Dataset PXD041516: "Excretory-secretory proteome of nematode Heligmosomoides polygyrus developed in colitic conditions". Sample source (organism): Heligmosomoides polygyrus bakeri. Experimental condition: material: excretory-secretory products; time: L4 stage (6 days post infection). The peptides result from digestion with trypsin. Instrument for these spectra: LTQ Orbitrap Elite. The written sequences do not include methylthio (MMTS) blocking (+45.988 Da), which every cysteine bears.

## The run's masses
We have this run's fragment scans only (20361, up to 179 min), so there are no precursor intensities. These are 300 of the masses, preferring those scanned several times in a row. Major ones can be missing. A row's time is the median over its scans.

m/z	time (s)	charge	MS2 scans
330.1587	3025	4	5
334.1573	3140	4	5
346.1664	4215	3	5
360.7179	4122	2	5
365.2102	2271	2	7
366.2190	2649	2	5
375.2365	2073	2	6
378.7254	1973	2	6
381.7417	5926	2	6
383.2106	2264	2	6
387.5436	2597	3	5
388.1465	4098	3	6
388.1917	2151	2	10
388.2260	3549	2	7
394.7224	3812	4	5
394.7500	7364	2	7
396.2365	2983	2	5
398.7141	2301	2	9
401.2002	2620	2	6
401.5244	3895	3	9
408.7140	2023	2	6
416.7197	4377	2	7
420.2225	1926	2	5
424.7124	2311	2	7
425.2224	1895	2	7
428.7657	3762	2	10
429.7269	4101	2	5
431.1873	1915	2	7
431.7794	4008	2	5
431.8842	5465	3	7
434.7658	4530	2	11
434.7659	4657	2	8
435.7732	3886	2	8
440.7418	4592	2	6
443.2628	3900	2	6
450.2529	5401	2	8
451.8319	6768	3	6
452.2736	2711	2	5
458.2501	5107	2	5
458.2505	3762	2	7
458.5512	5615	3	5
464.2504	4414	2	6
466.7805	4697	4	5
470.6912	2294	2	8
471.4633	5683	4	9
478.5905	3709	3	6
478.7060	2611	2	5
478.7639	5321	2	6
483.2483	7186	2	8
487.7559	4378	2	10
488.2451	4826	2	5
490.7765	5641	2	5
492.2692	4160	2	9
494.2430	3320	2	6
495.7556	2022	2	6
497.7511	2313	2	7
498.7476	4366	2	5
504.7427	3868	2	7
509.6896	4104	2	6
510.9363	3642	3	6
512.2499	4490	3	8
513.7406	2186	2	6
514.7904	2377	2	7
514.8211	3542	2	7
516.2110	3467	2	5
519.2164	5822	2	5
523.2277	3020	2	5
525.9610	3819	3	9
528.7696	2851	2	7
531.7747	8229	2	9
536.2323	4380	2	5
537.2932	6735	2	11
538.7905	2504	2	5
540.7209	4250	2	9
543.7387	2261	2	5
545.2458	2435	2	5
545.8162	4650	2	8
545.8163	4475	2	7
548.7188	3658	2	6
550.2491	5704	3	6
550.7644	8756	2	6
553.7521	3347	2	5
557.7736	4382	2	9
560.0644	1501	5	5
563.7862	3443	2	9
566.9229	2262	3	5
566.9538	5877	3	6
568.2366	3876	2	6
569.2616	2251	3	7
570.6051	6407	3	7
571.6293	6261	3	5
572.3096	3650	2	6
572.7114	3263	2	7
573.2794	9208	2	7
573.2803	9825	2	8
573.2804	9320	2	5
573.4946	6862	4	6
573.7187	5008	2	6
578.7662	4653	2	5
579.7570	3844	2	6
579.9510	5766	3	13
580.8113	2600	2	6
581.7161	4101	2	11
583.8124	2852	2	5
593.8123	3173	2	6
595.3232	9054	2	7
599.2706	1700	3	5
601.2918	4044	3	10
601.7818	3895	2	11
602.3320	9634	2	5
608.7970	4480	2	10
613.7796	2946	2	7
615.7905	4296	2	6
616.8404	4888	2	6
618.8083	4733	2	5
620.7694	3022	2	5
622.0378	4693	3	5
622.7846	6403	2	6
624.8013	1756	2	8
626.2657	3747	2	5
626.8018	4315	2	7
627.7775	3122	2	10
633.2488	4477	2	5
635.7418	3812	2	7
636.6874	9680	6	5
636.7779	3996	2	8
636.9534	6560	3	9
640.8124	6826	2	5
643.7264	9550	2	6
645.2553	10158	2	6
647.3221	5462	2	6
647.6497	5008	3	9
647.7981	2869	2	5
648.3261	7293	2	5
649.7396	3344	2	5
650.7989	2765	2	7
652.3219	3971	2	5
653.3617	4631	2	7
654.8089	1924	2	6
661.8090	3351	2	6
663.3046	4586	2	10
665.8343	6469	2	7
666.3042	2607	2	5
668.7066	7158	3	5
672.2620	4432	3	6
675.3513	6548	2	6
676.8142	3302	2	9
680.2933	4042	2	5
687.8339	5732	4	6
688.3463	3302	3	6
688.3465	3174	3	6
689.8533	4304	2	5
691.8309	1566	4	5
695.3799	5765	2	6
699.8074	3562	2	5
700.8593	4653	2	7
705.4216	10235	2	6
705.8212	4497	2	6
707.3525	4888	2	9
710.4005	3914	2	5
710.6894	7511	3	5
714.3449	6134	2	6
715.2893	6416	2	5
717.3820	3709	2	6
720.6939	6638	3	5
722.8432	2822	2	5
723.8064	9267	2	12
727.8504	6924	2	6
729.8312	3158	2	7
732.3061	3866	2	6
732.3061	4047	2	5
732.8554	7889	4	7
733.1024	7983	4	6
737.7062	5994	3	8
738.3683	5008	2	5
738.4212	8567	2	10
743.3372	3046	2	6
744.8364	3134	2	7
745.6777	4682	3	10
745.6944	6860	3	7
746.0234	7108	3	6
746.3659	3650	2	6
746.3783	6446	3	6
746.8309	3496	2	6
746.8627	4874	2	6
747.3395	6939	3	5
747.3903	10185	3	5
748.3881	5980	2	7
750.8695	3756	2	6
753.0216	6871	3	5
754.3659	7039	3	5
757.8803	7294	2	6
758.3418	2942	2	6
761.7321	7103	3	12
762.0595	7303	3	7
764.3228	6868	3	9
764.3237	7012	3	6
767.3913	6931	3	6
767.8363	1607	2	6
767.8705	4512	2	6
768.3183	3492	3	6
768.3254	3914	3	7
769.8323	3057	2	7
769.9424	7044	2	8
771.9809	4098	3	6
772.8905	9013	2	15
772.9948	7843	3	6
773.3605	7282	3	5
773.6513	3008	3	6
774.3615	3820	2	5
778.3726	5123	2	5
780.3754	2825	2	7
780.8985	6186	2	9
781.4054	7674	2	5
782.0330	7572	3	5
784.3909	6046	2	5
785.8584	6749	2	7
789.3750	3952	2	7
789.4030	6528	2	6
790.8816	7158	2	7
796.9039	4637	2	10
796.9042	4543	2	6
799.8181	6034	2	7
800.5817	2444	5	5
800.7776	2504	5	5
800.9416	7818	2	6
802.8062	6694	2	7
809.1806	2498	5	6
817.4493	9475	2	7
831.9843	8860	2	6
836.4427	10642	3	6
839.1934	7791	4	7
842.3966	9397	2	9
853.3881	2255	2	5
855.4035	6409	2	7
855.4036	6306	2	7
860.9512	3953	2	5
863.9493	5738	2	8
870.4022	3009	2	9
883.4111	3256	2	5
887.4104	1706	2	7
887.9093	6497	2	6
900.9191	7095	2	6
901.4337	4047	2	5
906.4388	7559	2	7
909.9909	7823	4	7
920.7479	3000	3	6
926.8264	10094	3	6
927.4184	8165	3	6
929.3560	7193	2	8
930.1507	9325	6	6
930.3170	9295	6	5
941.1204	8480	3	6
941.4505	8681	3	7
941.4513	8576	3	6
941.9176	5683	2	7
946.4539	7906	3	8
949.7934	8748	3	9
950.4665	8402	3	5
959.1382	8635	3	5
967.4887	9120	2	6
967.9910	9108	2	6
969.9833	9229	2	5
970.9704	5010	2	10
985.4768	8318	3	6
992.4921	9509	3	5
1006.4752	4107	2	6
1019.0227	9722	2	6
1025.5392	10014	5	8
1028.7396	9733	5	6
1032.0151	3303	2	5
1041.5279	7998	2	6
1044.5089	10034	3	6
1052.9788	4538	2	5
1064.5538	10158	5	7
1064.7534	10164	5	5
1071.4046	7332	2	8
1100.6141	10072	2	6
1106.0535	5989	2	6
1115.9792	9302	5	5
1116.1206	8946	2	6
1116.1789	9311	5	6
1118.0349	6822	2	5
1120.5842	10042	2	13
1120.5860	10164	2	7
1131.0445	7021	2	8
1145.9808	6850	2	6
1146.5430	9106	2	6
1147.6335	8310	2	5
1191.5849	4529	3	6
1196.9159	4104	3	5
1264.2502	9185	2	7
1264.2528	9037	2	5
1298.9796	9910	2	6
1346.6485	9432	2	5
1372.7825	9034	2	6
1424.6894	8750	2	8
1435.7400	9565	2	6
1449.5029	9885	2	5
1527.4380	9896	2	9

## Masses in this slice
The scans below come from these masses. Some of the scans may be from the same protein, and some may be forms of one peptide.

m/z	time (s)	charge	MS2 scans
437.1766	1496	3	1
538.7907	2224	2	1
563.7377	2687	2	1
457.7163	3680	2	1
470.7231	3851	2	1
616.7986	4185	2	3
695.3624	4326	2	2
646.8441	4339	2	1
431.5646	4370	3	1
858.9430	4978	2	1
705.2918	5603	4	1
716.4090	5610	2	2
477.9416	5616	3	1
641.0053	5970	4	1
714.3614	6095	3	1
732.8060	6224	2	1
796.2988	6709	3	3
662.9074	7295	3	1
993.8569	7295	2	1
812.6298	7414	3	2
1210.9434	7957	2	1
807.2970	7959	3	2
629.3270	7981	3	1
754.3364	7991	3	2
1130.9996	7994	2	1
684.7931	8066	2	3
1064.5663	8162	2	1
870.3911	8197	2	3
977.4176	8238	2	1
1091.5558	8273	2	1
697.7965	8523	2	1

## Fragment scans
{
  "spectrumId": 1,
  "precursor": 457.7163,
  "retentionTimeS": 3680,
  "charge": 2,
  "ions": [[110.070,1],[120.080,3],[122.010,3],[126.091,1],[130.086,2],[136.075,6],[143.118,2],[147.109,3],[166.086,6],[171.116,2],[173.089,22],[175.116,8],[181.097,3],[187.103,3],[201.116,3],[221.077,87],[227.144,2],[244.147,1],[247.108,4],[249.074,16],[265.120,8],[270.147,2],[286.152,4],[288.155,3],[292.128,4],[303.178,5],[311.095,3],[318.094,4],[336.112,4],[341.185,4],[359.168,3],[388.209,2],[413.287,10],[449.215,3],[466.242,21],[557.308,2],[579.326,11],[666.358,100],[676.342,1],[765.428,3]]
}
Peptide: CVSLYQR
Estimated probability: 0.99
Fragment annotation:
122.010	a1
136.075	imm Y
175.116	y1
221.077	a2
249.074	b2
286.152	y2-NH3
292.128	internal YQ
303.178	y2
318.094	b3-H2O
449.215	y3-NH3
466.242	y3
579.326	y4
666.358	y5
765.428	y6

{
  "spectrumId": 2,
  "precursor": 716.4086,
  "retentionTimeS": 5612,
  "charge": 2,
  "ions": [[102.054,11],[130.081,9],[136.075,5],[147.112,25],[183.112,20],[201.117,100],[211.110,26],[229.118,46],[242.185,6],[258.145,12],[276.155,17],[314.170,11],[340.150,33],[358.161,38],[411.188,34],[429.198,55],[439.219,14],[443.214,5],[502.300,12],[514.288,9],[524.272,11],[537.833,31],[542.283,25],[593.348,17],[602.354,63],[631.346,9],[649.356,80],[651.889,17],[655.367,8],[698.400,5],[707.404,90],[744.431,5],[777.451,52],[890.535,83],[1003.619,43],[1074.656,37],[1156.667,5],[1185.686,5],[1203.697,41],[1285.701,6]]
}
Peptide: EVEAILKPIYEK
Estimated probability: 0.99
Fragment annotation:
102.054	a1
136.075	imm Y
147.112	y1
211.110	b2-H2O
229.118	b2
242.185	internal LK
258.145	y2-H2O
276.155	y2
314.170	internal EAI
340.150	b3-H2O
358.161	b3
411.188	b4-H2O
429.198	b4
439.219	y3
502.300	internal KPIY
514.288	a5
524.272	b5-H2O
537.833	y9(2+)
542.283	b5
593.348	y10-H2O(2+)
602.354	y10(2+)
631.346	y5-H2O
649.356	y5
651.889	y11(2+)
655.367	b6
707.404	p-H2O(2+)
777.451	y6
890.535	y7
1003.619	y8
1074.656	y9
1156.667	b10
1185.686	y10-H2O
1203.697	y10
1285.701	b11

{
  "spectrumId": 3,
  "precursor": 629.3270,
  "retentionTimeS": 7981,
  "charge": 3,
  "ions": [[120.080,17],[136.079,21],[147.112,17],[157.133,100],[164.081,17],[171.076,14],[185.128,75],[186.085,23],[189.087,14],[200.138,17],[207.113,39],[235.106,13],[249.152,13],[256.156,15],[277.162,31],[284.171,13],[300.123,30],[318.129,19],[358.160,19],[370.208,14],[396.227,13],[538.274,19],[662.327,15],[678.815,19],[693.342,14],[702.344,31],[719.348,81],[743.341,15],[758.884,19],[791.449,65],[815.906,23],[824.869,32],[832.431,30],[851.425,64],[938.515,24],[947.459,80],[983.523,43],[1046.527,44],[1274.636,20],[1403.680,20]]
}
Peptide: ALANIEDLVDLGSGSFHK
Estimated probability: 0.99
Fragment annotation:
120.080	imm F
147.112	y1
157.133	a2
185.128	b2
186.085	internal AN
207.113	internal SF-CO
235.106	internal SF
284.171	y2
358.160	internal IED
370.208	b4
662.327	y6
693.342	y13-H2O(2+)
702.344	y13(2+)
719.348	y7
758.884	y14(2+)
815.906	y15(2+)
832.431	y8
851.425	y16(2+)
947.459	y9
1046.527	y10
1274.636	y12
1403.680	y13

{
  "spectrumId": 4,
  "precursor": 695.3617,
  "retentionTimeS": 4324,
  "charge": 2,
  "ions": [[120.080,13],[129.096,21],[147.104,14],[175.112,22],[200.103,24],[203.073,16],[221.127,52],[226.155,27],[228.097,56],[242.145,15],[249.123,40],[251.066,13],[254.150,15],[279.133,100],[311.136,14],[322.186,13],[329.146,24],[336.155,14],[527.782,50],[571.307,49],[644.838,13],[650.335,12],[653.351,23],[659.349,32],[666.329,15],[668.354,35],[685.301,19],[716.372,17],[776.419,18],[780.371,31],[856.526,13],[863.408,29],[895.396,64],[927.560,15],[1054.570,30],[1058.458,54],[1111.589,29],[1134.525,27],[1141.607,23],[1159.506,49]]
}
Peptide: TFSPLQHATKPY
Estimated probability: 0.75
Fragment annotation:
120.080	imm F
221.127	a2
249.123	b2
279.133	y2
336.155	b3
527.782	y9(2+)
571.307	y10(2+)
644.838	y11(2+)
716.372	y6
1054.570	y9
1111.589	b10
1141.607	y10

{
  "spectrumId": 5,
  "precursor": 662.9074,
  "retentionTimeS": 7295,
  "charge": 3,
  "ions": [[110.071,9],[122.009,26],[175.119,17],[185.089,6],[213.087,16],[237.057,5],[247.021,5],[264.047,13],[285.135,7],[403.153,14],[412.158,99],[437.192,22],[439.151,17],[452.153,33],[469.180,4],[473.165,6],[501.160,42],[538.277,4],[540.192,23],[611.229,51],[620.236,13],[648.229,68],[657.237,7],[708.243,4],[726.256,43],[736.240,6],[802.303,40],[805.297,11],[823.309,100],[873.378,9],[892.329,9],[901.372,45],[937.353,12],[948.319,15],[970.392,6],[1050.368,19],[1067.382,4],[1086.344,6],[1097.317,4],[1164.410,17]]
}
Peptide: DCVHFPGVCNPDATCDR
Estimated probability: 0.99
Fragment annotation:
110.071	imm H
175.119	y1
213.087	internal PD
247.021	b2-H2O
264.047	internal CN
285.135	internal HF
403.153	y7-H2O(2+)
412.158	y7(2+)
469.180	y8(2+)
473.165	a4
501.160	b4
540.192	y4
611.229	y5
620.236	a5
648.229	b5
657.237	p-NH3(3+)
708.243	y6-H2O
726.256	y6
802.303	b7
805.297	y7-H2O
823.309	y7
873.378	a8
901.372	b8
937.353	y8
1050.368	b9
1086.344	y9
1164.410	b10

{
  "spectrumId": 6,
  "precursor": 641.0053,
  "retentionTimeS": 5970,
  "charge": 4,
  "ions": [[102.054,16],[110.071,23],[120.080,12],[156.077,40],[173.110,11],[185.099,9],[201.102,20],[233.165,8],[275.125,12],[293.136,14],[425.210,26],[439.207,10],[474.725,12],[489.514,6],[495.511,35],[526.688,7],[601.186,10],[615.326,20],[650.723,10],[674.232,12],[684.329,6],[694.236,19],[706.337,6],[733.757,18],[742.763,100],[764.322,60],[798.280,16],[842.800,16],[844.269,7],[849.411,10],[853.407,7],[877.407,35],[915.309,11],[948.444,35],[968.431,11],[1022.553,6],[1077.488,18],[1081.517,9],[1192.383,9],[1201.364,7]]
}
Peptide: FVRPDCIAEPSVCHADATCDHH
Estimated probability: 0.99
Fragment annotation:
102.054	imm E
110.071	imm H
120.080	imm F
156.077	y1
275.125	y2-H2O
293.136	y2
439.207	b7(2+)
474.725	b8(2+)
495.511	y13(3+)
526.688	y9(2+)
601.186	y10(2+)
615.326	b5
650.723	y11(2+)
694.236	y12(2+)
733.757	y13-H2O(2+)
742.763	y13(2+)
764.322	b6
798.280	y14-H2O(2+)
842.800	y15(2+)
844.269	y7
849.411	a7
877.407	b7
915.309	y8
948.444	b8
1077.488	b9
1201.364	y10

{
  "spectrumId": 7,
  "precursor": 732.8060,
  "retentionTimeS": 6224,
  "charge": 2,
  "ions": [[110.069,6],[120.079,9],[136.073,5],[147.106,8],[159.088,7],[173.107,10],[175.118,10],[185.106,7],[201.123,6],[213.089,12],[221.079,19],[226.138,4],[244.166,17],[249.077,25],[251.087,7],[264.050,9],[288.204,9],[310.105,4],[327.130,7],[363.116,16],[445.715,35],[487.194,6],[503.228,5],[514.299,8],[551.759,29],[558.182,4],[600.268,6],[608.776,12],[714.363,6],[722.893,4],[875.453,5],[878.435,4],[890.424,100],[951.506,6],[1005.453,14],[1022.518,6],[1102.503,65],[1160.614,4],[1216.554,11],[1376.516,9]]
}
Peptide: VCNPDPQDCIIR
Estimated probability: 0.99
Fragment annotation:
175.118	y1
213.089	internal PD
221.079	a2
264.050	internal CN
288.204	y2
327.130	internal NPD
363.116	b3
445.715	y7(2+)
503.228	y8(2+)
551.759	y9(2+)
600.268	y10-NH3(2+)
608.776	y10(2+)
890.424	y7
1005.453	y8
1102.503	y9
1216.554	y10

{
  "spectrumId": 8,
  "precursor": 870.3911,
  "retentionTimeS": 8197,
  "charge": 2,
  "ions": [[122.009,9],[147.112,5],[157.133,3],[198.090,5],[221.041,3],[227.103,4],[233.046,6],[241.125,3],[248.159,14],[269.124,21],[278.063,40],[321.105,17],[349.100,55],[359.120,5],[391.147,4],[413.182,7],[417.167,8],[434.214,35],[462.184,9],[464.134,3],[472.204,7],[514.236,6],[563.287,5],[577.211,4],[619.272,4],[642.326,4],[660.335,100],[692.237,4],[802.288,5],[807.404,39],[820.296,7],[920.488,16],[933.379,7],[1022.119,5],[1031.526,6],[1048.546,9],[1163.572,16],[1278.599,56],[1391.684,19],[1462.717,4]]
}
Peptide: AGCAIDDQLFPEWTK
Estimated probability: 0.99
Fragment annotation:
147.112	y1
221.041	internal CA
227.103	internal PE
248.159	y2
278.063	b3
321.105	a4
349.100	b4
359.120	internal DDQ
391.147	internal GCAI
413.182	internal PEW
462.184	b5
472.204	internal IDDQ
563.287	y4
577.211	b6
642.326	y5-H2O
660.335	y5
692.237	b7
802.288	b8-H2O
807.404	y6
820.296	b8
920.488	y7
933.379	b9
1031.526	y8-NH3
1048.546	y8
1163.572	y9
1278.599	y10
1391.684	y11
1462.717	y12

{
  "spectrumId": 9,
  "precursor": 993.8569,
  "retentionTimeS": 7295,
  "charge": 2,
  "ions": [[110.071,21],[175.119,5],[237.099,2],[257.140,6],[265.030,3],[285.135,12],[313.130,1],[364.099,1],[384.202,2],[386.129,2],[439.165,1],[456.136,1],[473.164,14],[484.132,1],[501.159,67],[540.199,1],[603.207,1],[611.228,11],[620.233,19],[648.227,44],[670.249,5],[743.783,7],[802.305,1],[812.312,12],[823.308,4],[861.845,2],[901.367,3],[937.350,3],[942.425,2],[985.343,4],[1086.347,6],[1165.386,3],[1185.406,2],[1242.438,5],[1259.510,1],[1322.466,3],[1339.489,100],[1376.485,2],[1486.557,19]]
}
Same neutral mass as scan 5, at another charge and at about the same time. The peaks in common include that scan's b5, b7, b8, y1, y5, y7, y8 and y9.
Peptide: DCVHFPGVCNPDATCDR
Estimated probability: 0.99
Fragment annotation:
110.071	imm H
175.119	y1
257.140	internal HF-CO
265.030	b2
285.135	internal HF
364.099	b3
384.202	internal VHF
386.129	internal CVH
473.164	a4
501.159	b4
611.228	y5
620.233	a5
648.227	b5
670.249	y12(2+)
743.783	y13(2+)
802.305	b7
812.312	y14(2+)
823.308	y7
861.845	y15(2+)
901.367	b8
937.350	y8
985.343	p-NH3(2+)
1086.347	y9
1185.406	y10
1242.438	y11
1322.466	y12-NH3
1339.489	y12
1376.485	b12
1486.557	y13

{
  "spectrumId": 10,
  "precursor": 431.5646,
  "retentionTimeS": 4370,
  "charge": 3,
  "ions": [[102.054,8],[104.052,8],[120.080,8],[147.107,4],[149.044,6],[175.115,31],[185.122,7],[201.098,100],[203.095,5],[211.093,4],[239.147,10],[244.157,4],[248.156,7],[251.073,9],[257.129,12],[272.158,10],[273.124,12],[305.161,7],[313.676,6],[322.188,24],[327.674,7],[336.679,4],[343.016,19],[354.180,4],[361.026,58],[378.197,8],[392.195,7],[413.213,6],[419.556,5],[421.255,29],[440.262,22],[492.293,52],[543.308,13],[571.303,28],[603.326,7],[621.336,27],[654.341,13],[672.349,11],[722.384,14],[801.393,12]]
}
Peptide: VRPSMTEAVFR
Estimated probability: 0.99
Fragment annotation:
102.054	imm E
104.052	imm M
120.080	b2-NH3(2+)
305.161	y2-NH3
322.188	y2
327.674	b6-H2O(2+)
336.679	b6(2+)
392.195	b7-H2O(2+)
421.255	y3
440.262	b4
492.293	y4
543.308	a5
571.303	b5
603.326	y5-H2O
621.336	y5
654.341	b6-H2O
672.349	b6
722.384	y6
801.393	b7

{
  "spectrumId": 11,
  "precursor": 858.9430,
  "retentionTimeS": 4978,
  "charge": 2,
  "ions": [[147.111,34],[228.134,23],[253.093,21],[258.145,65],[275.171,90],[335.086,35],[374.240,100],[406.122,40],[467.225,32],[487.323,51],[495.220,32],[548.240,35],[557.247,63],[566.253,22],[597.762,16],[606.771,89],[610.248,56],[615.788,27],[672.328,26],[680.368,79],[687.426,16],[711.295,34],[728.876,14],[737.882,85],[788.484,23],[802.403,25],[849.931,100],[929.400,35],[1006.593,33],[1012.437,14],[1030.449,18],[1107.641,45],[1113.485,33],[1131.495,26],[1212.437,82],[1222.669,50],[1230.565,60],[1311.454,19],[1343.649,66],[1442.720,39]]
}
Peptide: LEDHDTFATTVIVQK
Estimated probability: 0.99
Fragment annotation:
147.111	y1
228.134	internal VQ
253.093	internal DH
258.145	y2-NH3
275.171	y2
374.240	y3
467.225	a4
487.323	y4
495.220	b4
557.247	b10-H2O(2+)
566.253	b10(2+)
610.248	b5
615.788	b11(2+)
672.328	b12(2+)
680.368	y12(2+)
711.295	b6
728.876	y13-H2O(2+)
737.882	y13(2+)
788.484	y7
802.403	y14(2+)
849.931	p-H2O(2+)
929.400	b8
1006.593	y9
1012.437	b9-H2O
1030.449	b9
1107.641	y10
1113.485	b10-H2O
1131.495	b10
1222.669	y11
1230.565	b11
1343.649	b12
1442.720	b13

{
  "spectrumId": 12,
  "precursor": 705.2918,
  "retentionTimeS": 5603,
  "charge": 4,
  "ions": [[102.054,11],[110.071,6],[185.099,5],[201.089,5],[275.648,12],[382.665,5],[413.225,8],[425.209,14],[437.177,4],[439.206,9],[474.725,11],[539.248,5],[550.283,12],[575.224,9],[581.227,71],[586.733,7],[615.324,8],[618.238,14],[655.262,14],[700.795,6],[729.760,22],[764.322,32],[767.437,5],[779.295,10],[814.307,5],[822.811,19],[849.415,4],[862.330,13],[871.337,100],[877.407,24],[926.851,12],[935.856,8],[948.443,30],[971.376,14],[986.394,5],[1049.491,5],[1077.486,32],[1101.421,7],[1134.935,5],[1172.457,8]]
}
Against scan 6, the neutral mass is about 257.15 Da heavier. Shared peaks include scan 6's b5, b6, b7, b7(2+), b8, b8(2+) and b9. Shifted by that mass, divided by the ion's charge: scan 6's y1 to 413.225 (y3 here), y2 to 550.283 (y4 here), y7 to 1101.421 (y9 here), y8 to 1172.457 (y10 here), y9(2+) to 655.262 (y11(2+) here).
Peptide: FVRPDCIAEPSVCHADATCDHHTR
Estimated probability: 0.99
Fragment annotation:
102.054	imm E
110.071	imm H
275.648	y4(2+)
382.665	b6(2+)
413.225	y3
437.177	y11(3+)
439.206	b7(2+)
474.725	b8(2+)
539.248	b9(2+)
550.283	y4
581.227	y15(3+)
586.733	y10(2+)
615.324	b5
655.262	y11(2+)
700.795	p-H2O(4+)
729.760	y12(2+)
764.322	b6
779.295	y13(2+)
814.307	y6
822.811	y14(2+)
849.415	a7
862.330	y15-H2O(2+)
871.337	y15(2+)
877.407	b7
926.851	y16-H2O(2+)
935.856	y16(2+)
948.443	b8
971.376	y17(2+)
986.394	y8
1049.491	a9
1077.486	b9
1101.421	y9
1134.935	b20(2+)
1172.457	y10

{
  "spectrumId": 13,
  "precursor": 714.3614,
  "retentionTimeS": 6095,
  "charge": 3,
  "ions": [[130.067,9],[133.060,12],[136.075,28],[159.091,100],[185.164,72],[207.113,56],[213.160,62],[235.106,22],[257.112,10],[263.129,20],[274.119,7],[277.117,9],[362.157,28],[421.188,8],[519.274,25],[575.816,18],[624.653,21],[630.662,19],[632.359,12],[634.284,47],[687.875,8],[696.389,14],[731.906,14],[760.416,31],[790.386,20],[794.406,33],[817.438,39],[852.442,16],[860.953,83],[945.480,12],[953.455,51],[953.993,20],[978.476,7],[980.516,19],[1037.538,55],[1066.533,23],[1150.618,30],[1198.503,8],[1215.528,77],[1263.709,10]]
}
Peptide: AYWSNGAQIIGPHDTEIIR
Estimated probability: 0.99
Fragment annotation:
136.075	imm Y
159.091	imm W
207.113	a2
235.106	b2
274.119	internal WS
421.188	b3
519.274	y9(2+)
575.816	y10(2+)
632.359	y11(2+)
687.875	y12-NH3(2+)
696.389	y12(2+)
731.906	y13(2+)
760.416	y14(2+)
817.438	y15(2+)
852.442	y16-NH3(2+)
860.953	y16(2+)
945.480	y17-NH3(2+)
953.993	y17(2+)
980.516	y8
1037.538	y9
1150.618	y10
1263.709	y11

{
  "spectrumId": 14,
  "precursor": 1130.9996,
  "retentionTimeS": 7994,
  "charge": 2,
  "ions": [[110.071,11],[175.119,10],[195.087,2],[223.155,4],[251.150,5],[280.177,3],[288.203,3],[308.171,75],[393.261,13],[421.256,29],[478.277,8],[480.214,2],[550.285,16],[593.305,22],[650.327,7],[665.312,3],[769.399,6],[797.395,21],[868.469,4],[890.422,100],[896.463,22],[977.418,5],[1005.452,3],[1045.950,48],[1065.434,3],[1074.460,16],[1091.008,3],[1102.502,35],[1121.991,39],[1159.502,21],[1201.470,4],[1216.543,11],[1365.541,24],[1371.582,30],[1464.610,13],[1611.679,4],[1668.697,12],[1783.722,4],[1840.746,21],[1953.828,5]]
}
Compared with scan 7, the neutral mass is about 796.39 Da heavier. Shared peaks include that scan's y1, y2, y7, y8, y9 and y10. Moved by the same mass: scan 7's b3 to 1159.502 (b11 here).
Peptide: IGHIGDGFVCNPDPQDCIIR
Estimated probability: 0.99
Fragment annotation:
110.071	imm H
175.119	y1
195.087	internal GH
223.155	internal HI-CO
251.150	internal HI
280.177	a3
288.203	y2
308.171	b3
393.261	a4
421.256	b4
478.277	b5
550.285	y4
593.305	b6
650.327	b7
665.312	y5
769.399	a8
797.395	b8
868.469	a9
890.422	y7
896.463	b9
977.418	y17(2+)
1005.452	y8
1045.950	y18(2+)
1074.460	y19(2+)
1102.502	y9
1121.991	p-H2O(2+)
1159.502	b11
1216.543	y10
1365.541	y11
1371.582	b13
1464.610	y12
1611.679	y13
1668.697	y14
1783.722	y15
1840.746	y16
1953.828	y17

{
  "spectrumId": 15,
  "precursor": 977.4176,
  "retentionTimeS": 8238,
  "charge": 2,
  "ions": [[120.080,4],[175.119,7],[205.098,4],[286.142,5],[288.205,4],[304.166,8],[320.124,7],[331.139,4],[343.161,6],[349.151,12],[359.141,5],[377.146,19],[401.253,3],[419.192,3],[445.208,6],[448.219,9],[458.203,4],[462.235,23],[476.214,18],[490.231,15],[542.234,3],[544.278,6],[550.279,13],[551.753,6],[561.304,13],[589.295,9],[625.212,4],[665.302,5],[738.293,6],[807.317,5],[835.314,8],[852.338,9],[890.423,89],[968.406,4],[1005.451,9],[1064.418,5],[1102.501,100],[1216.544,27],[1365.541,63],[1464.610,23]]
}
Compared with scan 14, the neutral mass is about 307.16 Da lighter. The peaks in common include scan 14's y2, y4, y7, y8, y9, y10, y11 and y12. Shifted by that mass: scan 14's b6 to 286.142 (b3 here), b7 to 343.161 (b4 here), b8 to 490.231 (b5 here), b9 to 589.295 (b6 here), b11 to 852.338 (b8 here).
Peptide: IGDGFVCNPDPQDCIIR
Estimated probability: 0.99
Fragment annotation:
120.080	imm F
175.119	y1
205.098	internal GF
286.142	b3
288.205	y2
304.166	internal GFV
320.124	internal DGF
343.161	b4
377.146	internal GDGF
419.192	internal DGFV
462.235	a5
490.231	b5
550.279	y4
551.753	y9(2+)
561.304	a6
589.295	b6
738.293	b7
835.314	b8-NH3
852.338	b8
890.423	y7
968.406	p-H2O(2+)
1005.451	y8
1064.418	b10
1102.501	y9
1216.544	y10
1365.541	y11
1464.610	y12

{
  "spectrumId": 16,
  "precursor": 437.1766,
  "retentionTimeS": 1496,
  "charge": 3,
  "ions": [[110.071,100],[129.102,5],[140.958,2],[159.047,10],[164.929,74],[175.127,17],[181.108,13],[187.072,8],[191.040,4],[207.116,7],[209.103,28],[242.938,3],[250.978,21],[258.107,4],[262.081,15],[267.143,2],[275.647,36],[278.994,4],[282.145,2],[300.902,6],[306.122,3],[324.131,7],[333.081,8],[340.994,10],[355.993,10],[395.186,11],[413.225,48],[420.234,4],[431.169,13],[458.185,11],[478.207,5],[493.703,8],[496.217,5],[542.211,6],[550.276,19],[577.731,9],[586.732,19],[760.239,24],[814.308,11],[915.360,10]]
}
Relative to scan 12, the neutral mass is about 1508.63 Da lighter. Shared peaks include that scan's y3, y4(2+), y6 and y10(2+).
Peptide: HADATCDHHTR
Estimated probability: 0.99
Fragment annotation:
110.071	imm H
181.108	a2
187.072	internal AD
207.116	y3(2+)
209.103	b2
258.107	internal ADA
275.647	y4(2+)
306.122	b3-H2O
324.131	b3
413.225	y3
431.169	p-H2O(3+)
458.185	y7(2+)
478.207	b5-H2O
493.703	y8(2+)
496.217	b5
542.211	y9-H2O(2+)
577.731	y10-H2O(2+)
586.732	y10(2+)
760.239	b7
814.308	y6
915.360	y7

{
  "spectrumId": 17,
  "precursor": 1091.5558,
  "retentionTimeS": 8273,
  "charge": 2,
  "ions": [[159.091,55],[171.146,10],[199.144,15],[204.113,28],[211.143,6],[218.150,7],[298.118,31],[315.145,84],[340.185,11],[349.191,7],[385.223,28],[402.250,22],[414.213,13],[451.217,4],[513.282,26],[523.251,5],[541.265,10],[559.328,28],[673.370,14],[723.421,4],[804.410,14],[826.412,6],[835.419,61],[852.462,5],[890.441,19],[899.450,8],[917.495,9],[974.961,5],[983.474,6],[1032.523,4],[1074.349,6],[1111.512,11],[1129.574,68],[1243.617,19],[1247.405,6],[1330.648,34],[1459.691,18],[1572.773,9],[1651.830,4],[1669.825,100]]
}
Peptide: VVWQPLESNPDIMNPLMAK
Estimated probability: 0.99
Fragment annotation:
159.091	imm W
199.144	b2
211.143	internal PL
218.150	y2
315.145	internal WQ
340.185	internal PLE
349.191	y3
385.223	b3
414.213	internal VWQ
513.282	b4
541.265	internal PLESN
559.328	y5
673.370	y6
723.421	b6
804.410	y7
826.412	y15-H2O(2+)
835.419	y15(2+)
852.462	b7
890.441	y16-H2O(2+)
899.450	y16(2+)
917.495	y8
983.474	y17-H2O(2+)
1032.523	y9
1129.574	y10
1243.617	y11
1330.648	y12
1459.691	y13
1572.773	y14
1651.830	y15-H2O
1669.825	y15

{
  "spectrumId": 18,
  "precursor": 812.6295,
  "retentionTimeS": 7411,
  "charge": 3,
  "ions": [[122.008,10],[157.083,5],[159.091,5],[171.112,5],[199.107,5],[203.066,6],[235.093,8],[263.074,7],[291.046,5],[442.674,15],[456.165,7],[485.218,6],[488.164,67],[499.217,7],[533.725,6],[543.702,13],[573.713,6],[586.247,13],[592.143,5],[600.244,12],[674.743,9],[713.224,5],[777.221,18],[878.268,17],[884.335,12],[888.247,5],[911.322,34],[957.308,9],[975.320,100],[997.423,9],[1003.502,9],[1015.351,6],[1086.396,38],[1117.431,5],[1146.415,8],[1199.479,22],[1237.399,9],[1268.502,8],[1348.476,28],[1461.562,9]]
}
Peptide: SDPNVCHSEAICLPTGQCM[Oxidation]CK
Estimated probability: 0.90
Fragment annotation:
171.112	internal PT-CO
199.107	internal PT
203.066	b2
456.165	y8-CH4SO(2+)
488.164	y8(2+)
543.702	b10(2+)
592.143	y4
600.244	b11(2+)
674.743	b12(2+)
713.224	y6-CH4SO
777.221	y6
878.268	y7
911.322	y8-CH4SO
957.308	y8-H2O
975.320	y8
1015.351	b9
1086.396	b10
1199.479	b11
1237.399	y10
1348.476	b12
1461.562	b13

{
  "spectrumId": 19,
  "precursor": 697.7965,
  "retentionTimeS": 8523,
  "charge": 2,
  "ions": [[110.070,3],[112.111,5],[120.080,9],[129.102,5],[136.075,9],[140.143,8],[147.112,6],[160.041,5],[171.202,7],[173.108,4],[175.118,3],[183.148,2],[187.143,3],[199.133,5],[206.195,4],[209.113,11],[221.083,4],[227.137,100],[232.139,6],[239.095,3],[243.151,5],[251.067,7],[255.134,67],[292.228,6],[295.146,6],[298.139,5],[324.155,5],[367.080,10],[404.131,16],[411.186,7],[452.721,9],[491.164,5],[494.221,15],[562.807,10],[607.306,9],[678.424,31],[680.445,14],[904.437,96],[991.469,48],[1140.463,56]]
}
Peptide: [Delta:H(2)C(2)]-DLCSPEAICIGR
Estimated probability: 0.85
Fragment annotation:
175.118	y1
227.137	a2
232.139	y2
255.134	b2
298.139	internal PEA
404.131	b3
452.721	y8(2+)
491.164	b4
494.221	y4
607.306	y5
904.437	y8
991.469	y9
1140.463	y10

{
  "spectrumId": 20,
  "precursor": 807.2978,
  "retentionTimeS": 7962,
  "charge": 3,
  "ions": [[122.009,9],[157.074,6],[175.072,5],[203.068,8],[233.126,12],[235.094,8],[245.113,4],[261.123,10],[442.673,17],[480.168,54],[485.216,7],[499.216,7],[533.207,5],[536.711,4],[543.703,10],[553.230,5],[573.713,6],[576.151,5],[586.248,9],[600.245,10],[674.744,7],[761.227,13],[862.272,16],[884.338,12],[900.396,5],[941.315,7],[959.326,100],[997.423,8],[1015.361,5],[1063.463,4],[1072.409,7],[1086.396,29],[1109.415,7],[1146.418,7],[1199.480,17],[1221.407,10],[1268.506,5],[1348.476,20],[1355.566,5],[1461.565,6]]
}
Compared with scan 18, the neutral mass is about 16.00 Da lighter. The peaks in common include scan 18's b9, b10, b10(2+), b11, b11(2+), b12, b12(2+) and b13. Moved by the same mass, divided by the ion's charge: scan 18's y4 to 576.151, y6 to 761.227, y7 to 862.272, y8 to 959.326, y8(2+) to 480.168.
Peptide: SDPNVCHSEAICLPTGQCMCK
Estimated probability: 0.90
Fragment annotation:
175.072	a2
203.068	b2
480.168	y8(2+)
536.711	y9(2+)
543.703	b10(2+)
576.151	y4
600.245	b11(2+)
674.744	b12(2+)
761.227	y6
862.272	y7
941.315	y8-H2O
959.326	y8
1015.361	b9
1072.409	y9
1086.396	b10
1109.415	y19(2+)
1199.480	b11
1221.407	y10
1348.476	b12
1461.565	b13

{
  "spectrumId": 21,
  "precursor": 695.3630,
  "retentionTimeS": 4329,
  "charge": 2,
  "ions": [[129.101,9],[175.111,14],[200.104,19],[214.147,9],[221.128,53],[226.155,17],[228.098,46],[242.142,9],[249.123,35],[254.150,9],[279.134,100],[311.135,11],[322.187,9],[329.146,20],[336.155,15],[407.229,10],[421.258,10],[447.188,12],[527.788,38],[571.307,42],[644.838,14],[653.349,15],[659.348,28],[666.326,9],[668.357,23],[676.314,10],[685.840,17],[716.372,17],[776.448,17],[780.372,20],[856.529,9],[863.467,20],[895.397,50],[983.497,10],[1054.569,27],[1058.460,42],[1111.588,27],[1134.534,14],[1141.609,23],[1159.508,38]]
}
Peptide: TFSPLQHATKPY
Estimated probability: 0.99
Fragment annotation:
221.128	a2
226.155	internal KP
249.123	b2
279.134	y2
336.155	b3
407.229	y3
527.788	y9(2+)
571.307	y10(2+)
644.838	y11(2+)
716.372	y6
983.497	b9
1054.569	y9
1111.588	b10
1141.609	y10

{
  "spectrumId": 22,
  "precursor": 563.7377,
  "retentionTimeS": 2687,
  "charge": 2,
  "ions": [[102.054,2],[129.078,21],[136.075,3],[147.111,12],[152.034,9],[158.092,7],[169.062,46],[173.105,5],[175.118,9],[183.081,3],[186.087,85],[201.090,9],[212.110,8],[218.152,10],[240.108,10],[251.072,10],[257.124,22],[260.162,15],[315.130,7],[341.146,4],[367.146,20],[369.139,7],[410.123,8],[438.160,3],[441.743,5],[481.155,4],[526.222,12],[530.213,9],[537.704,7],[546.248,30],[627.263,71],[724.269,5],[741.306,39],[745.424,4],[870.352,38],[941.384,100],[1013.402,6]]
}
Peptide: GQAENPYCAK
Estimated probability: 0.99
Fragment annotation:
102.054	imm E
136.075	imm Y
147.111	y1
158.092	a2
169.062	b2-NH3
186.087	b2
218.152	y2
257.124	b3
315.130	internal AEN
341.146	internal ENP
367.146	y3
369.139	b4-NH3
410.123	internal PYC
481.155	internal PYCA
526.222	y9-H2O(2+)
530.213	y4
627.263	y5
741.306	y6
870.352	y7
941.384	y8

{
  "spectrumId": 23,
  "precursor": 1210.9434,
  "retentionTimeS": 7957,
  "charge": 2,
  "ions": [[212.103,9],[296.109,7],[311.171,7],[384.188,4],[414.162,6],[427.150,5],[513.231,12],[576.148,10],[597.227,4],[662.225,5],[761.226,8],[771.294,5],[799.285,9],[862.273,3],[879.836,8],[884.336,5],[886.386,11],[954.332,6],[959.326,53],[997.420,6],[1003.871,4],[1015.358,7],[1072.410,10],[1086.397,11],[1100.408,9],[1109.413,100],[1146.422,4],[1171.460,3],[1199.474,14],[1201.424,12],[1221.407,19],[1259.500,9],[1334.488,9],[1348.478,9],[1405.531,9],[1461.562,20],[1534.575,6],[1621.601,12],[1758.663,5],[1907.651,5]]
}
Peptide: SDPNVCHSEAICLPTGQCMCK at M+1
Estimated probability: 0.99
Fragment annotation:
212.103	internal PN
296.109	y2
311.171	internal PNV
384.188	internal PTGQ
414.162	b4
427.150	y3
513.231	b5
576.148	y4
597.227	internal PNVCH
662.225	b6
761.226	y6
771.294	b14-NH3(2+)
799.285	b7
862.273	y7
879.836	y15(2+)
954.332	y16(2+)
959.326	y8
1003.871	y17(2+)
1015.358	b9
1072.410	y9
1086.397	b10
1100.408	y19-H2O(2+)
1109.413	y19(2+)
1199.474	b11
1221.407	y10
1334.488	y11
1348.478	b12
1405.531	y12
1461.562	b13
1534.575	y13
1621.601	y14
1758.663	y15
1907.651	y16

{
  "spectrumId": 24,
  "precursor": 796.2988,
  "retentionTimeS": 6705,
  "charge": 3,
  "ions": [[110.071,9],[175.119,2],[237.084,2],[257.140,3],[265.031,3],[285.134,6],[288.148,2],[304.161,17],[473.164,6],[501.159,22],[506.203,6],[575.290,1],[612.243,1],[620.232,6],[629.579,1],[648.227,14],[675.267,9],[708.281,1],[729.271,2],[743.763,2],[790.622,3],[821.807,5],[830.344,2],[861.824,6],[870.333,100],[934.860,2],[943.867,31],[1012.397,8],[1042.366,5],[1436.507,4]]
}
Relative to scan 5, the neutral mass is about 400.17 Da heavier. Shared peaks include scan 5's b4, b5 and y1. Shifted by that mass, divided by the ion's charge: that scan's y7(2+) to 612.243 (y10(2+) here).
Peptide: DCVHFPGVCNPDATCDRDER
Estimated probability: 0.99
Fragment annotation:
110.071	imm H
175.119	y1
257.140	internal HF-CO
265.031	b2
285.134	internal HF
288.148	y4(2+)
304.161	y2
473.164	a4
501.159	b4
506.203	y8(2+)
575.290	y4
612.243	y10(2+)
620.232	a5
648.227	b5
675.267	y17(3+)
743.763	y12(2+)
790.622	p-NH3(3+)
821.807	y14(2+)
861.824	y15-NH3(2+)
870.333	y15(2+)
934.860	y16-H2O(2+)
943.867	y16(2+)
1012.397	y17(2+)
1042.366	b18(2+)

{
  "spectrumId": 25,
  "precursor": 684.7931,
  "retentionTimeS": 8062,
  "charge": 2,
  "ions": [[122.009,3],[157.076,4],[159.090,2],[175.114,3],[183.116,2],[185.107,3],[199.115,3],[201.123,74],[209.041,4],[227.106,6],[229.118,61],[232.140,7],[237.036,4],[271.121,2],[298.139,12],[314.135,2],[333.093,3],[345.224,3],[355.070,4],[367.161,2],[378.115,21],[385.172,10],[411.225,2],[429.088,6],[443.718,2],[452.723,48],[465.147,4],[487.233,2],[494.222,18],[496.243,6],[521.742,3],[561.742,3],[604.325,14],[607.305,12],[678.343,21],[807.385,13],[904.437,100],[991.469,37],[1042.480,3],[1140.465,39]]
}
Against scan 19, this peptide measures about 26.01 Da lighter. The peaks in common include scan 19's y2, y4, y5, y8, y8(2+), y9 and y10. Moved by the same mass: that scan's b3 to 378.115, b4 to 465.147.
Peptide: DLCSPEAICIGR
Estimated probability: 0.99
Fragment annotation:
201.123	a2
209.041	internal CS-CO
229.118	b2
232.140	y2
237.036	internal CS
298.139	internal PEA
314.135	internal SPE
345.224	y3
378.115	b3
385.172	internal SPEA
411.225	internal PEAI
443.718	y8-H2O(2+)
452.723	y8(2+)
465.147	b4
487.233	y9-H2O(2+)
494.222	y4
496.243	y9(2+)
607.305	y5
678.343	y6
807.385	y7
904.437	y8
991.469	y9
1140.465	y10

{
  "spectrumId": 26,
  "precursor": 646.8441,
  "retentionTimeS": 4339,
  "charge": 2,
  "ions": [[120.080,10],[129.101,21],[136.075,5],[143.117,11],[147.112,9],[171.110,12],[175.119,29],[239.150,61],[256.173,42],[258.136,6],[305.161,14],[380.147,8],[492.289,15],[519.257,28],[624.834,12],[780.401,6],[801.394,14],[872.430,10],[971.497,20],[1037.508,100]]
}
Peptide: VRPSMTEAVFR
Estimated probability: 0.98
Fragment annotation:
120.080	imm F
175.119	y1
239.150	b2-NH3
256.173	b2
305.161	y2-NH3
492.289	y4
519.257	y9(2+)
801.394	b7
872.430	b8
971.497	b9
1037.508	y9

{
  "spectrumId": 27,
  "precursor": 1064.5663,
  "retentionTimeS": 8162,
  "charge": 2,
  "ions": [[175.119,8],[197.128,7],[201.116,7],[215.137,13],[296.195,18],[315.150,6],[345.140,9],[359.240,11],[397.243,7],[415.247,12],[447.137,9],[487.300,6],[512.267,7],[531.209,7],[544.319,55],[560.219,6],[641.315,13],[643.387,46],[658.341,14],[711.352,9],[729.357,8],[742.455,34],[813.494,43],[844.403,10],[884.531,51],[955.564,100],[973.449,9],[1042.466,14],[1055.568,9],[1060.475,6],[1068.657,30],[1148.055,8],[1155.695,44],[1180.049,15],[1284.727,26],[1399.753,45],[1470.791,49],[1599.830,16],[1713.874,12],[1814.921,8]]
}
Peptide: LTVTNEADESIAAAVVGQALR
Estimated probability: 0.99
Fragment annotation:
175.119	y1
197.128	b2-H2O
215.137	b2
296.195	b3-H2O
345.140	internal TNE
359.240	y3
397.243	b4-H2O
487.300	y4
512.267	b5-NH3
544.319	y5
641.315	b6-NH3
643.387	y6
658.341	b6
742.455	y7
813.494	y8
844.403	b8
884.531	y9
955.564	y10
973.449	b9
1042.466	b10-H2O
1055.568	p-H2O(2+)
1060.475	b10
1068.657	y11
1284.727	y13
1399.753	y14
1470.791	y15
1599.830	y16
1713.874	y17
1814.921	y18

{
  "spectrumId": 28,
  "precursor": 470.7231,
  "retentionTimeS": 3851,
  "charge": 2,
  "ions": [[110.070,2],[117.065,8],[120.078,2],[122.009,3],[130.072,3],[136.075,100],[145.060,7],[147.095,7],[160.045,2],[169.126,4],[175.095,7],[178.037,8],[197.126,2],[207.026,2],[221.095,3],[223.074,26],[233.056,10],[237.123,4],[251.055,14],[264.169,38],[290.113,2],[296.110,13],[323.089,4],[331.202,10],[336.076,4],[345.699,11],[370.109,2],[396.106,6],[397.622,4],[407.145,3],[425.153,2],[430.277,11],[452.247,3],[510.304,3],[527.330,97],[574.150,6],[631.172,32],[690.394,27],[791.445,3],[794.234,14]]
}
Peptide: CTYPVGVR
Estimated probability: 0.99
Fragment annotation:
122.009	a1
136.075	imm Y
251.055	b2
264.169	y5(2+)
345.699	y6(2+)
396.106	b3-H2O
430.277	y4
510.304	y5-NH3
527.330	y5
690.394	y6
791.445	y7

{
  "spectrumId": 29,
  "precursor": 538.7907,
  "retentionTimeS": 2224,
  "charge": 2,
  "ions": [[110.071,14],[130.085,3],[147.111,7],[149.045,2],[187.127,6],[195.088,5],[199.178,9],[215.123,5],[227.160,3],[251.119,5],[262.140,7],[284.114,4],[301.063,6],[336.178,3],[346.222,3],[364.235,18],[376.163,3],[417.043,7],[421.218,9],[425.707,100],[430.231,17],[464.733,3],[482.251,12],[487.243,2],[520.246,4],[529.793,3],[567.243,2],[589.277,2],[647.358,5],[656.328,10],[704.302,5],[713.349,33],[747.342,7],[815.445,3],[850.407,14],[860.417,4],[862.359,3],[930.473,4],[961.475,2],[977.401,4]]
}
Peptide: ILHPEGDPAK
Estimated probability: 0.90
Fragment annotation:
110.071	imm H
130.085	y1-NH3
147.111	y1
199.178	a2
346.222	b3-H2O
364.235	b3
421.218	b8-H2O(2+)
425.707	y8(2+)
430.231	y4
482.251	y9(2+)
529.793	p-H2O(2+)
567.243	internal PEGDPA
647.358	b6
713.349	y7
850.407	y8
930.473	b9

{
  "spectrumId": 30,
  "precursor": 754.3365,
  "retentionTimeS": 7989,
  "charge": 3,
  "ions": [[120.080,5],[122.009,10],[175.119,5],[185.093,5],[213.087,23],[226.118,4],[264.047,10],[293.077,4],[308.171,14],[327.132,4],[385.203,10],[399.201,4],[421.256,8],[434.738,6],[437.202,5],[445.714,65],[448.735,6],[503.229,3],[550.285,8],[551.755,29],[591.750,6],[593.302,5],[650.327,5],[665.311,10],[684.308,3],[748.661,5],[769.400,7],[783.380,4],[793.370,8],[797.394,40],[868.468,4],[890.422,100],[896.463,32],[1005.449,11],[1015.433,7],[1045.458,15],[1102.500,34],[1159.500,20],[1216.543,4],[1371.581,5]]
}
The same neutral mass as scan 14, at another charge and at about the same time. The peaks in common include scan 14's b13, y1, y4, y5, y7, y8, y9 and y10.
Peptide: IGHIGDGFVCNPDPQDCIIR
Estimated probability: 0.99
Fragment annotation:
120.080	imm F
175.119	y1
185.093	internal PD-CO
213.087	internal PD
226.118	internal PQ
264.047	internal CN
308.171	b3
327.132	internal NPD
399.201	b8(2+)
421.256	b4
437.202	y7-NH3(2+)
445.714	y7(2+)
448.735	b9(2+)
503.229	y8(2+)
550.285	y4
551.755	y9(2+)
593.302	b6
650.327	b7
665.311	y5
748.661	p-NH3(3+)
769.400	a8
793.370	y6
797.394	b8
868.468	a9
890.422	y7
896.463	b9
1005.449	y8
1045.458	b10
1102.500	y9
1159.500	b11
1216.543	y10
1371.581	b13

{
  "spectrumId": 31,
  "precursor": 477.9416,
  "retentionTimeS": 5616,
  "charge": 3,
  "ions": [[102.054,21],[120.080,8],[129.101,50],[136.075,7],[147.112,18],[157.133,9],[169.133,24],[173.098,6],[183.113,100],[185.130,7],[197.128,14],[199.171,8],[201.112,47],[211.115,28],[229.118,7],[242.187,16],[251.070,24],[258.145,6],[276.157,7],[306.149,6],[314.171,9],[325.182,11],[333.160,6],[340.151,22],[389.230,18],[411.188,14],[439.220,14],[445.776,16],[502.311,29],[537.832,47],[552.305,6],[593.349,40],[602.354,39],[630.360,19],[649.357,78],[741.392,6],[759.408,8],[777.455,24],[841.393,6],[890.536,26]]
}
Same neutral mass as scan 2, in a different charge state and at about the same time. Recurring here: scan 2's y1, y2, y3, y5, y6, y7, y9(2+) and y10(2+).
Peptide: EVEAILKPIYEK
Estimated probability: 0.99
Fragment annotation:
102.054	a1
129.101	y1-H2O
136.075	imm Y
147.112	y1
157.133	internal AI-CO
185.130	internal AI
229.118	b2
242.187	internal LK
258.145	y2-H2O
276.157	y2
314.171	internal EAI
325.182	y5(2+)
340.151	b3-H2O
389.230	y6(2+)
411.188	b4-H2O
439.220	y3
445.776	y7(2+)
502.311	y8(2+)
537.832	y9(2+)
552.305	y4
593.349	y10-H2O(2+)
602.354	y10(2+)
649.357	y5
777.455	y6
890.536	y7

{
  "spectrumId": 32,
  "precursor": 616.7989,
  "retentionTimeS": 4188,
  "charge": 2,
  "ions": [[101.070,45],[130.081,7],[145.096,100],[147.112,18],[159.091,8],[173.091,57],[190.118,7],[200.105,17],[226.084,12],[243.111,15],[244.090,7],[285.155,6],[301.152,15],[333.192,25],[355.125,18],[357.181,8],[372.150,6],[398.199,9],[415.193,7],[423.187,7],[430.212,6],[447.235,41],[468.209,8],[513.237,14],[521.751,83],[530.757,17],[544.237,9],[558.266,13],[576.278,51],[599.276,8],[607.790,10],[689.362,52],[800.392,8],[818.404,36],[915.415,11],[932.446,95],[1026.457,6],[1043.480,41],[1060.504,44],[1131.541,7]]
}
Peptide: unknown

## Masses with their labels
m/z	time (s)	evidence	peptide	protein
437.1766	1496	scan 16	HADATCDHHTR	ZP domain-containing protein (A0A3P8AGS5)
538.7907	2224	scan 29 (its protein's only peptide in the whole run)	ILHPEGDPAK	Cyclin N-terminal domain-containing protein (A0A183GTM1) (rests on one peptide)
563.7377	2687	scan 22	GQAENPYCAK	ZP domain-containing protein (A0A3P8AGS5)
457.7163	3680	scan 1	CVSLYQR	ZP domain-containing protein (A0A3P8AGS5)
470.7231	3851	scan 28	CTYPVGVR	ZP domain-containing protein (A0A3P8AGS5)
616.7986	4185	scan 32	not assigned	-
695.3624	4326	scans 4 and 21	TFSPLQHATKPY	ZP domain-containing protein (A0A3P8AGS5)
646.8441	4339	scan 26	VRPSMTEAVFR	ZP domain-containing protein (A0A3P8AGS5)
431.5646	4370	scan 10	VRPSMTEAVFR	ZP domain-containing protein (A0A3P8AGS5)
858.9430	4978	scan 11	LEDHDTFATTVIVQK	ZP domain-containing protein (A0A3P8AGS5)
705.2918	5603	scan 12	FVRPDCIAEPSVCHADATCDHHTR	ZP domain-containing protein (A0A3P8AGS5)
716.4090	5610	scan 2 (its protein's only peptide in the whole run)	EVEAILKPIYEK	DUF4440 domain-containing protein (A0A183FHZ5) (rests on one peptide)
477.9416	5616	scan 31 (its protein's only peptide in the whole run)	EVEAILKPIYEK	DUF4440 domain-containing protein (A0A183FHZ5) (rests on one peptide)
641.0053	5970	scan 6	FVRPDCIAEPSVCHADATCDHH	ZP domain-containing protein (A0A3P8AGS5)
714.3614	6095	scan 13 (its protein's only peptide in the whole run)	AYWSNGAQIIGPHDTEIIR	PGM_PMM_I domain-containing protein (A0A183FM79) (rests on one peptide)
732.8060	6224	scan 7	VCNPDPQDCIIR	ZP domain-containing protein (A0A3P8AGS5)
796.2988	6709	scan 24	DCVHFPGVCNPDATCDRDER	ZP domain-containing protein (A0A3P8AGS5)
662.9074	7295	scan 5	DCVHFPGVCNPDATCDR	ZP domain-containing protein (A0A3P8AGS5)
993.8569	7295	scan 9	DCVHFPGVCNPDATCDR	ZP domain-containing protein (A0A3P8AGS5)
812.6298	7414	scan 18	SDPNVCHSEAICLPTGQCM[Oxidation]CK	ZP domain-containing protein (A0A3P8AGS5)
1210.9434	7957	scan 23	SDPNVCHSEAICLPTGQCMCK at M+1	ZP domain-containing protein (A0A3P8AGS5)
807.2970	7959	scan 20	SDPNVCHSEAICLPTGQCMCK	ZP domain-containing protein (A0A3P8AGS5)
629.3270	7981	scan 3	ALANIEDLVDLGSGSFHK	Ubiquitin carboxyl-terminal hydrolase (A0A3P8CUZ9)
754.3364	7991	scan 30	IGHIGDGFVCNPDPQDCIIR	ZP domain-containing protein (A0A3P8AGS5)
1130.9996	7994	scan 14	IGHIGDGFVCNPDPQDCIIR	ZP domain-containing protein (A0A3P8AGS5)
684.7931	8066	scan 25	DLCSPEAICIGR	ZP domain-containing protein (A0A3P8AGS5)
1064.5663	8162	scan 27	LTVTNEADESIAAAVVGQALR	ZP domain-containing protein (A0A3P8AGS5)
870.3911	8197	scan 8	AGCAIDDQLFPEWTK	ZP domain-containing protein (A0A3P8AGS5)
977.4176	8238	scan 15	IGDGFVCNPDPQDCIIR	ZP domain-containing protein (A0A3P8AGS5)
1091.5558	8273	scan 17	VVWQPLESNPDIMNPLMAK	Ubiquitin carboxyl-terminal hydrolase (A0A3P8CUZ9)
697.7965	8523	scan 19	[Delta:H(2)C(2)]-DLCSPEAICIGR	ZP domain-containing protein (A0A3P8AGS5)

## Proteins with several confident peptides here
- Scans 1, 5, 6, 7, 8, 9, 10, 11, 12, 14, 15, 16, 18, 19, 20, 21, 22, 23, 24, 25, 26, 27, 28 and 30: 18 peptides of ZP domain-containing protein (HPBE_LOCUS13415, A0A3P8AGS5). These scans cover residues 16-39, 45-64, 66-77, 92-98, 135-154, 197-217, 339-360, 373-387, 403-410, 438-458 and 493-518 of its 690 residues. Scan 4 may belong here too.
- Scans 3 and 17: 2 peptides of Ubiquitin carboxyl-terminal hydrolase (HPBE_LOCUS12333, A0A3P8CUZ9). These scans cover residues 4-22 and 102-119 of its 399 residues.